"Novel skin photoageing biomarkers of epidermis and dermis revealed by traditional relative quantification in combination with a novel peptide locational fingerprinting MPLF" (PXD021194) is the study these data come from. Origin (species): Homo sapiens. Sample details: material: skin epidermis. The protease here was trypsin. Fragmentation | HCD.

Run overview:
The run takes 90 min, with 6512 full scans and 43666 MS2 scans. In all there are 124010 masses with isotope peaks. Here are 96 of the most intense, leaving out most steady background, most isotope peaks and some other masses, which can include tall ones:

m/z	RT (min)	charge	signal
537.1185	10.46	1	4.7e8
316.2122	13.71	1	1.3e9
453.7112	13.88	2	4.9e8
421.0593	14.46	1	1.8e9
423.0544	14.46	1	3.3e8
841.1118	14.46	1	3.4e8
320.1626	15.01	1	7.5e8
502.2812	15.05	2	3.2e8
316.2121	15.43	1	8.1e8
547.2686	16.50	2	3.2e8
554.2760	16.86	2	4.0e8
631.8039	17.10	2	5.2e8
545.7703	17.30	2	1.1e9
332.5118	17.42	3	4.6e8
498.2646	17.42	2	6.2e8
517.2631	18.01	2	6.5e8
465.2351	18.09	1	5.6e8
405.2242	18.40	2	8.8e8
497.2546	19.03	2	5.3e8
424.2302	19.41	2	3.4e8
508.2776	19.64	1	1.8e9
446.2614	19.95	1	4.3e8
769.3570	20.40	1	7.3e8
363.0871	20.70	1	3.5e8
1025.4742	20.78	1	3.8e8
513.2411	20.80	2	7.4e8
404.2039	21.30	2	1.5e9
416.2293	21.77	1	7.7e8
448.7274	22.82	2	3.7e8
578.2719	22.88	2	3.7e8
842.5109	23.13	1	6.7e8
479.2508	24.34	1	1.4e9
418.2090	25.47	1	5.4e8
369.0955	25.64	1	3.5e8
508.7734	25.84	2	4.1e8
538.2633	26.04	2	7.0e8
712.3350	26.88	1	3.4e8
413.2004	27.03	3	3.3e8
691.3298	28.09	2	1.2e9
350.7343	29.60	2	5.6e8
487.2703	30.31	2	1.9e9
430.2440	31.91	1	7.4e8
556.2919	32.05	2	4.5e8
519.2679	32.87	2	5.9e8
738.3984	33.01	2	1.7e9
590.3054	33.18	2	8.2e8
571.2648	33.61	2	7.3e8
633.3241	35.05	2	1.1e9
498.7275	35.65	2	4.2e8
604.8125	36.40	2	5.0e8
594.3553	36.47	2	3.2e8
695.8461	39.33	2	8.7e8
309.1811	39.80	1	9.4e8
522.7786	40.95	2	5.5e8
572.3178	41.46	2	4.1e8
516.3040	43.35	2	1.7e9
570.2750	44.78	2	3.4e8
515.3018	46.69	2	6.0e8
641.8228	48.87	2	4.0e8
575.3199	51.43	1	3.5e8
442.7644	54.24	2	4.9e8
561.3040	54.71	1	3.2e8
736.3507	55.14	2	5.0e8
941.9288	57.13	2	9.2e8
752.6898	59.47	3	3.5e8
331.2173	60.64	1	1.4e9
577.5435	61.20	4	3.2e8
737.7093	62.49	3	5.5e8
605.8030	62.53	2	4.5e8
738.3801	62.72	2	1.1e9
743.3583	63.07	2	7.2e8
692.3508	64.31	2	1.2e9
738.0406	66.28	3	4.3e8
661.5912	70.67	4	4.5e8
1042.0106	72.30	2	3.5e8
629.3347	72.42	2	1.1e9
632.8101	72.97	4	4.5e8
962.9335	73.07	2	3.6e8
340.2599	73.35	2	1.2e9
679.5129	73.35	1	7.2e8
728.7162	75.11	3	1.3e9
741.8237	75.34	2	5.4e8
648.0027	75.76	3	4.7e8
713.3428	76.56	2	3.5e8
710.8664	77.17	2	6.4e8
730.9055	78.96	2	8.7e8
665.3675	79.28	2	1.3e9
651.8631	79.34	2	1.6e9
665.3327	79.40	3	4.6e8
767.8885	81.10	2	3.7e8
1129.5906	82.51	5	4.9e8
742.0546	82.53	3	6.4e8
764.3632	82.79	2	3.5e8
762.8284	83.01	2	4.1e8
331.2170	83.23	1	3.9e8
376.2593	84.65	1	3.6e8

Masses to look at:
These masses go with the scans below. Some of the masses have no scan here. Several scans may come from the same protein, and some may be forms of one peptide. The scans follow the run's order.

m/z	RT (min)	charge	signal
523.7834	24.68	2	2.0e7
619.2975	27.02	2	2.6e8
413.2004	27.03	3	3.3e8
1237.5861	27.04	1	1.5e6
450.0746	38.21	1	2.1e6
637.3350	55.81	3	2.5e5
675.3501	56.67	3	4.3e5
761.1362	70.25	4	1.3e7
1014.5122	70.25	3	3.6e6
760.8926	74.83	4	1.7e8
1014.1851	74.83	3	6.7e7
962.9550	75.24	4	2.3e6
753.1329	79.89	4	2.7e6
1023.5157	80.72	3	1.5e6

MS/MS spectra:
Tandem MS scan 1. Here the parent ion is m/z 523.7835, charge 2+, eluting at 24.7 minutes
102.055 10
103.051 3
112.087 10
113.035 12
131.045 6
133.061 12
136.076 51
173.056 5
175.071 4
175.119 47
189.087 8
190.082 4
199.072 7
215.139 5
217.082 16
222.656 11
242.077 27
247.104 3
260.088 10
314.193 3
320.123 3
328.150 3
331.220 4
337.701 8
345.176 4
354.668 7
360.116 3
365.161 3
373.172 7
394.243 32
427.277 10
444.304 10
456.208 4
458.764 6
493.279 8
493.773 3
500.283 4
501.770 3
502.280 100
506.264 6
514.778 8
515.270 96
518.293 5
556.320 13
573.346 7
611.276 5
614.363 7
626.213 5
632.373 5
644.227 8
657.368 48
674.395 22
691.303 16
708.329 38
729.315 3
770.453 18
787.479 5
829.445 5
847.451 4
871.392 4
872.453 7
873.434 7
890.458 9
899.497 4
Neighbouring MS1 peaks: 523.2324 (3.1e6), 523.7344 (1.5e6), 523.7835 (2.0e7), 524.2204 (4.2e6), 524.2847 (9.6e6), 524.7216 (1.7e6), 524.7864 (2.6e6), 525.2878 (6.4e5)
ID: [Carbamyl]-SEITELRR
Confidence: high
Close rivals: nothing close
From: Keratin, type I cytoskeletal 10 (KRT10, P13645) (or a close relative)
Peaks accounted for: immonium E 102.055, a1 103.051, immonium R-NH3 112.087, b1 131.045, y1 175.119, internal IT 215.139, b2-H2O 242.077, b2 260.088, y2-NH3 314.193, y2 331.220, y5^2 337.701, a3 345.176, b3 373.172, y6^2 394.243, y3-NH3 427.277, y3 444.304, b4-H2O 456.208, y7^2 458.764, internal TELR 500.283, parent-H2O^2 514.778, parent-NH3^2 515.270, y4-NH3 556.320, y4 573.346, y5-NH3 657.368, y5 674.395, y6-NH3 770.453, y6 787.479, b7 872.453, y7-NH3 899.497

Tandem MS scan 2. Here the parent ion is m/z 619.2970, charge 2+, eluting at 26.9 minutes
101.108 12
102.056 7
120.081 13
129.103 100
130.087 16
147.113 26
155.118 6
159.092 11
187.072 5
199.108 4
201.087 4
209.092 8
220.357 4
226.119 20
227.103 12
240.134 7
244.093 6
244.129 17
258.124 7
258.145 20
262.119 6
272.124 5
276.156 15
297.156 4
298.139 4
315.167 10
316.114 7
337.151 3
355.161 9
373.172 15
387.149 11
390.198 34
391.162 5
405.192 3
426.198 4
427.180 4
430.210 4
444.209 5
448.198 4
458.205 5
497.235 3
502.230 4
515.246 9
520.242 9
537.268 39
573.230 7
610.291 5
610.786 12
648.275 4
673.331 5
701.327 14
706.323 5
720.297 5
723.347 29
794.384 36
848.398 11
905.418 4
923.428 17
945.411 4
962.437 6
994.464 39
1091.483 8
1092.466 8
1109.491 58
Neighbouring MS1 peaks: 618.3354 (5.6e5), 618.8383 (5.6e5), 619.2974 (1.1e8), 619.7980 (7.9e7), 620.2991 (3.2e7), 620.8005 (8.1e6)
ID: KDAEAWFNEK
Confidence: very high
Close rivals: nothing close
From: Keratin, type I cytoskeletal 10 (KRT10, P13645) (or a close relative)
Peaks accounted for: a1 101.108, immonium E 102.056, immonium F 120.081, y1-H2O 129.103, y1-NH3 130.087, y1 147.113, immonium W 159.092, internal DA 187.072, internal AE 201.087, b2-H2O 226.119, b2-NH3 227.103, internal NE 244.093, b2 244.129, b5^2 258.124, y2-H2O 258.145, internal FN 262.119, internal AEA 272.124, y2 276.156, b3-H2O 297.156, b3-NH3 298.139, b3 315.167, internal DAE 316.114, y3-NH3 373.172, internal DAEA 387.149, y3 390.198, internal FNE 391.162, internal AWF 405.192, b4-H2O 426.198, b4-NH3 427.180, b4 444.209, internal WFN 448.198, internal AEAW 458.205, b5-H2O 497.235, b5 515.246, y4-NH3 520.242, y4 537.268, parent-H2O^2 610.291, parent-NH3^2 610.786, a6 673.331, b6 701.327, y5-NH3 706.323, y5 723.347, y6 794.384, b7 848.398, y7-H2O 905.418, y7 923.428, b8-NH3 945.411, b8 962.437, y8 994.464, b9 1091.483, y9-NH3 1092.466, y9 1109.491

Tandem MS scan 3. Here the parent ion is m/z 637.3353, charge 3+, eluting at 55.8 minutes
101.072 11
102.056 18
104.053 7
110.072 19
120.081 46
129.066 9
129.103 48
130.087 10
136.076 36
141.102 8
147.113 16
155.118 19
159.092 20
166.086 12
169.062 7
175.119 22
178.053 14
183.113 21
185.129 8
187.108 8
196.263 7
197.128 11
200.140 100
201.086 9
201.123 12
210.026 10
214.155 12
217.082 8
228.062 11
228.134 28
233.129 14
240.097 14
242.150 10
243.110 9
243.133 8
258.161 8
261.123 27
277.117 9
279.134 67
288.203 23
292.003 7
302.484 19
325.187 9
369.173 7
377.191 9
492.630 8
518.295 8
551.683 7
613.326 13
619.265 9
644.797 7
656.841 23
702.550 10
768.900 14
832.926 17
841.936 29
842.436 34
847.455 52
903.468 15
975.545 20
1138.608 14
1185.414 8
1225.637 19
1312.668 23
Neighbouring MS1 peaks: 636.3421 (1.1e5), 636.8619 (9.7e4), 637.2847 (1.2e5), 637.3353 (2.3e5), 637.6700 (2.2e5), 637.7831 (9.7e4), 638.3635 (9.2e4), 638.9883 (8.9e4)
ID: NIEQISSYKSEITELR
Confidence: very high
Close rivals: nothing close
From: Keratin, type I cytoskeletal 10 (KRT10, P13645) (or a close relative)
Peaks accounted for: immonium Q 101.072, immonium E 102.056, immonium Y 136.076, y1 175.119, a2 200.140, b2 228.134, y2 288.203, y4 518.295, y10^2 613.326, y11^2 656.841, y13-NH3^2 768.900, y14-H2O^2 832.926, y14^2 841.936, y14^2 M+1 842.436, y7 847.455, y8 975.545, y9 1138.608, y10 1225.637, y11 1312.668

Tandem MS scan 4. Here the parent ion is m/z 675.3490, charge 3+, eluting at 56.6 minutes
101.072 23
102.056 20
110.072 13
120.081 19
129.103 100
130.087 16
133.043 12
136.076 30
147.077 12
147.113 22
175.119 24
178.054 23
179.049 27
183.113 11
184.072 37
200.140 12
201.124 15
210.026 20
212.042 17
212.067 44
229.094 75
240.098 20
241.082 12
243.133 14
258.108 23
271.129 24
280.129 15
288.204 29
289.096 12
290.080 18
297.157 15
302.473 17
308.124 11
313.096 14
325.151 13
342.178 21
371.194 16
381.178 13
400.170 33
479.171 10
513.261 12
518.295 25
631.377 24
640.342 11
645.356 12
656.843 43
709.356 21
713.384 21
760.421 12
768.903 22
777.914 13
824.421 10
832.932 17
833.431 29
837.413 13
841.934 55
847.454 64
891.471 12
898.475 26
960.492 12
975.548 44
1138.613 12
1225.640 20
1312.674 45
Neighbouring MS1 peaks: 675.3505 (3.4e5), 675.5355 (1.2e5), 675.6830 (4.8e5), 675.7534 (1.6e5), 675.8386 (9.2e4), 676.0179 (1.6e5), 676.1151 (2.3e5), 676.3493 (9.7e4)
Against scan 3, this peptide measures about 114.04 Da heavier. The peaks in common include that scan's y4, y7, y8, y9, y10, y11, y11^2 and y14^2. Shifted by that mass: scan 3's b2 to 342.178 (b3 here).
ID: NNIEQISSYKSEITELR
Confidence: very high
Close rivals: nothing close
From: Keratin, type I cytoskeletal 10 (KRT10, P13645) (or a close relative)
Peaks accounted for: immonium Q 101.072, immonium E 102.056, immonium Y 136.076, y1 175.119, internal IS-H2O 183.113, internal IS 201.124, b2-NH3 212.067, b2 229.094, internal EQ-H2O 240.098, internal IE 243.133, internal EQ 258.108, y2 288.204, b3-NH3 325.151, b3 342.178, internal IEQ 371.194, y4 518.295, y5 631.377, y11^2 656.843, y12^2 713.384, y6 760.421, y13-NH3^2 768.903, y14-H2O^2 832.932, y14-H2O^2 M+1 833.431, y14^2 841.934, y7 847.454, y15^2 898.475, y8 975.548, y9 1138.613, y10 1225.640, y11 1312.674

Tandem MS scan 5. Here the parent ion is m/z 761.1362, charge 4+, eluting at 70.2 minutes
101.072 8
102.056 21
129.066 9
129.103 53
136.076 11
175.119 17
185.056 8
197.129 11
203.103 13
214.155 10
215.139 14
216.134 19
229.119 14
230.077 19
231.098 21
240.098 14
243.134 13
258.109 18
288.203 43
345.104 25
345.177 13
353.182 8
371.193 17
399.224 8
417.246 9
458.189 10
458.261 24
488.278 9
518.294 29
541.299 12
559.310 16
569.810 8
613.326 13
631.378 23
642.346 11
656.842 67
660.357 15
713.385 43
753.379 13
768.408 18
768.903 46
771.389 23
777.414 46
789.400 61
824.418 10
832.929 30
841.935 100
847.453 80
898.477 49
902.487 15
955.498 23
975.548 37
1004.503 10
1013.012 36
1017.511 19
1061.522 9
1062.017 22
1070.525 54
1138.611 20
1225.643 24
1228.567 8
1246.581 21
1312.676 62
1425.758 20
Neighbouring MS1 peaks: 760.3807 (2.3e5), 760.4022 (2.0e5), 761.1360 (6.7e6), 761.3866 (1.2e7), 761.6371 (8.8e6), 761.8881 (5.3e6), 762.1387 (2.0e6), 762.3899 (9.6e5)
Compared with scan 4, this peptide measures about 1017.49 Da heavier. Recurring here: that scan's y8, y9, y10, y11, y11^2, y12^2, y14^2 and y15^2. Shifted by that mass: scan 4's b2 to 1246.581 (b11 here).
ID: SKELTTEIDN[Deamidated]NIEQISSYKSEITELR
Confidence: high
Close rivals: SKELTTEIDNN[Deamidated]IEQISSYKSEITELR, very low
The fragments leave the site open.
From: Keratin, type I cytoskeletal 10 (KRT10, P13645) (or a close relative)
Fragments explained for the first candidate: immonium Q 101.072, immonium E 102.056, immonium Y 136.076, y1 175.119, internal LT-H2O 197.129, internal TT 203.103, internal LT 215.139, b2 216.134, internal ID 229.119, internal N[Deamidated]N 230.077, internal TE 231.098, internal EQ-H2O 240.098, internal EL 243.134, internal EQ 258.109, y2 288.203, internal DN[Deamidated]N 345.104, b3 345.177, internal IEQ-H2O 353.182, internal IEQ 371.193, y3 417.246, internal IDN[Deamidated]N 458.189, b4 458.261, y8^2 488.278, y4 518.294, b5-H2O 541.299, b5 559.310, y9^2 569.810, y10^2 613.326, y5 631.378, b6-H2O 642.346, y11^2 656.842, b6 660.357, y12^2 713.385, y13-H2O^2 768.408, y13-NH3^2 768.903, b7-H2O 771.389, y13^2 777.414, b7 789.400, y14-H2O^2 832.929, y14^2 841.935, y7 847.453, y15^2 898.477, b8 902.487, y16^2 955.498, y8 975.548, y17-NH3^2 1004.503, y17^2 1013.012, b9 1017.511, y18-H2O^2 1061.522, y18-NH3^2 1062.017, y18^2 1070.525, y9 1138.611, y10 1225.643, b11-H2O 1228.567, b11 1246.581, y11 1312.676, y12 1425.758

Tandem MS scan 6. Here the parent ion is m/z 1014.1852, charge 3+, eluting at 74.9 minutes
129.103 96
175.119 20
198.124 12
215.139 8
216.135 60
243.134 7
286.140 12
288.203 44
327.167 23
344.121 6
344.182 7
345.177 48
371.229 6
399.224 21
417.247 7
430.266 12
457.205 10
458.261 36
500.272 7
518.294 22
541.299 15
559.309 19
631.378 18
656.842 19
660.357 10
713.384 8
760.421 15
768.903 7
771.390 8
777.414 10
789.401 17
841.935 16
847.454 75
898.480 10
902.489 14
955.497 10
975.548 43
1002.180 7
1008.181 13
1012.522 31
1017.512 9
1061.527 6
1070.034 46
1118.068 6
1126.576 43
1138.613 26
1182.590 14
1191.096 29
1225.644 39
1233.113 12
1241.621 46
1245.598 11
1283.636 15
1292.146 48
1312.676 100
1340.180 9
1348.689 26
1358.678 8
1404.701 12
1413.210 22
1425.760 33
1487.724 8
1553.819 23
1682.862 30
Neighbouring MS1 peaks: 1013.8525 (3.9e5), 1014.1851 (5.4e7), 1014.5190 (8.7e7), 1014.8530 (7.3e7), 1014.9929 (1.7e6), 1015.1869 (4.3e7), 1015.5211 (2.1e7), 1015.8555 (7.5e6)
Against scan 5, the neutral mass is about 0.98 Da lighter. Recurring here: scan 5's y11, y11^2, y12, y12^2, y13^2, y14^2, y15^2 and y16^2. Moved by the same mass, divided by the ion's charge: that scan's b11 to 1245.598, y17^2 to 1012.522, y18^2 to 1070.034.
ID: SKELTTEIDNNIEQISSYKSEITELR
Confidence: very high
Close rivals: nothing close
From: Keratin, type I cytoskeletal 10 (KRT10, P13645) (or a close relative)
Peaks accounted for: y1 175.119, b2-H2O 198.124, internal LT 215.139, b2 216.135, internal EL 243.134, y2 288.203, b3-H2O 327.167, internal DNN 344.121, internal ELT 344.182, b3 345.177, internal KEL 371.229, y3 417.247, a4 430.266, internal IDNN 457.205, b4 458.261, y4 518.294, b5-H2O 541.299, b5 559.309, y5 631.378, y11^2 656.842, b6 660.357, y12^2 713.384, y6 760.421, y13-NH3^2 768.903, b7-H2O 771.390, y13^2 777.414, b7 789.401, y14^2 841.935, y7 847.454, y15^2 898.480, b8 902.489, y16^2 955.497, y8 975.548, parent-H2O^3 1008.181, y17^2 1012.522, b9 1017.512, y18-NH3^2 1061.527, y18^2 1070.034, y19-NH3^2 1118.068, y19^2 1126.576, y9 1138.613, y20-NH3^2 1182.590, y20^2 1191.096, y10 1225.644, y21-NH3^2 1233.113, y21^2 1241.621, b11 1245.598, y22-NH3^2 1283.636, y22^2 1292.146, y11 1312.676, y23-NH3^2 1340.180, y23^2 1348.689, b12 1358.678, y24-NH3^2 1404.701, y24^2 1413.210, y12 1425.760, b13 1487.724, y13 1553.819, y14 1682.862

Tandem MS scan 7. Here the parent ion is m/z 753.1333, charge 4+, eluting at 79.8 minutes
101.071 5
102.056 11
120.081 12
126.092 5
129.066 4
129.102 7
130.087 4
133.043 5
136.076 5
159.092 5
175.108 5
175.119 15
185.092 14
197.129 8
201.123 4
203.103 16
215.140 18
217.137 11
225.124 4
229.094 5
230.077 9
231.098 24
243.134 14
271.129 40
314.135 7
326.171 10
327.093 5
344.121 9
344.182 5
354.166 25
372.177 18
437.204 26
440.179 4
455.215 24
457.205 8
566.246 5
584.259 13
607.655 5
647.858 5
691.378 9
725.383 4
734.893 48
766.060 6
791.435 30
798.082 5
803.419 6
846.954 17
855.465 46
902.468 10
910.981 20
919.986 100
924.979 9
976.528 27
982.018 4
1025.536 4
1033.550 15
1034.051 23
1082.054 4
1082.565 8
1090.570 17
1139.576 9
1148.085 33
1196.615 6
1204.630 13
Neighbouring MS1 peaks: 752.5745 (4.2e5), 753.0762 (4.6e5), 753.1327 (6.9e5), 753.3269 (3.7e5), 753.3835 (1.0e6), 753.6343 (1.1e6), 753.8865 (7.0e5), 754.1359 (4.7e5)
ID: [Formyl]-ELTTEIDNNIEQISSYKSEITELRR
Confidence: moderate
Close rivals: ELTT[Formyl]EIDNNIEQISSYKSEITELRR, very low; ELT[Formyl]TEIDNNIEQISSYKSEITELRR, very low
The fragments leave the site open.
From: Keratin, type I cytoskeletal 10 (KRT10, P13645) (or a close relative)
Fragments explained for the first candidate: immonium Q 101.071, immonium E 102.056, immonium Y 136.076, internal TT-CO 175.108, y1 175.119, internal TT-H2O 185.092, internal LT-H2O 197.129, internal IS 201.123, internal TT 203.103, internal LT 215.140, internal NN 229.094, internal DN 230.077, internal TE 231.098, a2 243.134, b2 271.129, internal DNN 344.121, a3 344.182, b3-H2O 354.166, b3 372.177, b4-H2O 455.215, internal IDNN 457.205, b5-H2O 584.259, y10^2 647.858, y11^2 691.378, y12^2 734.893, y13^2 791.435, y20^3 803.419, y14-NH3^2 846.954, y14^2 855.465, y15-H2O^2 910.981, y15^2 919.986, y16^2 976.528, y17^2 1033.550, y17^2 M+1 1034.051, y18-NH3^2 1082.054, y18^2 1090.570, y19-NH3^2 1139.576, y19^2 1148.085, y20^2 1204.630

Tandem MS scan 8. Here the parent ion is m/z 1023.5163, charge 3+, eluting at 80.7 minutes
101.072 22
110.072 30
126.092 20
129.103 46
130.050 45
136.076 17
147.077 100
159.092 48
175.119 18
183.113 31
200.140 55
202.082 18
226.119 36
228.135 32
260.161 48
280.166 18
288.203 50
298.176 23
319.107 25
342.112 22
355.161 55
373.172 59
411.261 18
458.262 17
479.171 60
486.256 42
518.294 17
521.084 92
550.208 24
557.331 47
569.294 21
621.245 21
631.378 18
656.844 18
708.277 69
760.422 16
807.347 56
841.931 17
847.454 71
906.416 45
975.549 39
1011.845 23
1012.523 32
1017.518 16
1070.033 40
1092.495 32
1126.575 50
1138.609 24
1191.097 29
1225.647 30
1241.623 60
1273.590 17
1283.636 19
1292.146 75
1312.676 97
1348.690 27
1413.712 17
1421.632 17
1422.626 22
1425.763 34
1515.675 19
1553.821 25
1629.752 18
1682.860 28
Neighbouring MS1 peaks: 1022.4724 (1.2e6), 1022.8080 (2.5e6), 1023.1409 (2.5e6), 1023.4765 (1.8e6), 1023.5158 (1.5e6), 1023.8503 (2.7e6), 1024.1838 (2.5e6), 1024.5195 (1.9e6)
Against scan 6, this peptide measures about 27.99 Da heavier. Recurring here: that scan's y14^2, y17^2, y18^2, y19^2, y20^2, y21^2, y22^2 and y23^2. Moved by the same mass: that scan's b3 to 373.172, b4 to 486.256, b11 to 1273.590.
ID: [Formyl]-SKELTTEIDNNIEQISSYKSEITELR
Confidence: high
Close rivals: nothing close
From: Keratin, type I cytoskeletal 10 (KRT10, P13645) (or a close relative)
Peaks accounted for: immonium Q 101.072, immonium Y 136.076, y1 175.119, internal NI-CO 200.140, b2-H2O 226.119, internal NI 228.135, y2 288.203, b3-H2O 355.161, b3 373.172, a4 458.262, b4 486.256, y4 518.294, b5-H2O 569.294, y5 631.378, y11^2 656.844, y6 760.422, y14^2 841.931, y7 847.454, y8 975.549, y17^2 1012.523, parent-H2O^3 1017.518, y18^2 1070.033, y19^2 1126.575, y9 1138.609, y20^2 1191.097, y10 1225.647, y21^2 1241.623, b11 1273.590, y22-NH3^2 1283.636, y22^2 1292.146, y11 1312.676, y23^2 1348.690, y12 1425.763, y13 1553.821, y14 1682.860

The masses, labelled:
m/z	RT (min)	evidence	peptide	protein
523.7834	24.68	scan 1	[Carbamyl]-SEITELRR	KRT10 (or a close relative)
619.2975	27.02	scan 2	KDAEAWFNEK	KRT10 (or a close relative)
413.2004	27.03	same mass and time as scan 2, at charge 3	KDAEAWFNEK	KRT10 (or a close relative)
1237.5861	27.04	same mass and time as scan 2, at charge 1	KDAEAWFNEK	KRT10 (or a close relative)
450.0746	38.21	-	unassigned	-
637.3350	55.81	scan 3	NIEQISSYKSEITELR	KRT10 (or a close relative)
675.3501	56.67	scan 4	NNIEQISSYKSEITELR	KRT10 (or a close relative)
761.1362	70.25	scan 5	SKELTTEIDN[Deamidated]NIEQISSYKSEITELR (site uncertain)	KRT10 (or a close relative)
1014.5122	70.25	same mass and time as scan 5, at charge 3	SKELTTEIDN[Deamidated]NIEQISSYKSEITELR (site uncertain)	KRT10 (or a close relative)
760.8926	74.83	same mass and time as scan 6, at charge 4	SKELTTEIDNNIEQISSYKSEITELR	KRT10 (or a close relative)
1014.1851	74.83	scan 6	SKELTTEIDNNIEQISSYKSEITELR	KRT10 (or a close relative)
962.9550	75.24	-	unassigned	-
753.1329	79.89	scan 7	[Formyl]-ELTTEIDNNIEQISSYKSEITELRR (site uncertain)	KRT10 (or a close relative)
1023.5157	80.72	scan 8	[Formyl]-SKELTTEIDNNIEQISSYKSEITELR	KRT10 (or a close relative)

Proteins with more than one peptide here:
- Scans 1, 2, 3, 4, 5, 6, 7 and 8: 6 peptides of Keratin, type I cytoskeletal 10 (KRT10, P13645). These scans cover residues 334-370 of its 584 residues. 1 of the peptides could also come from a close relative.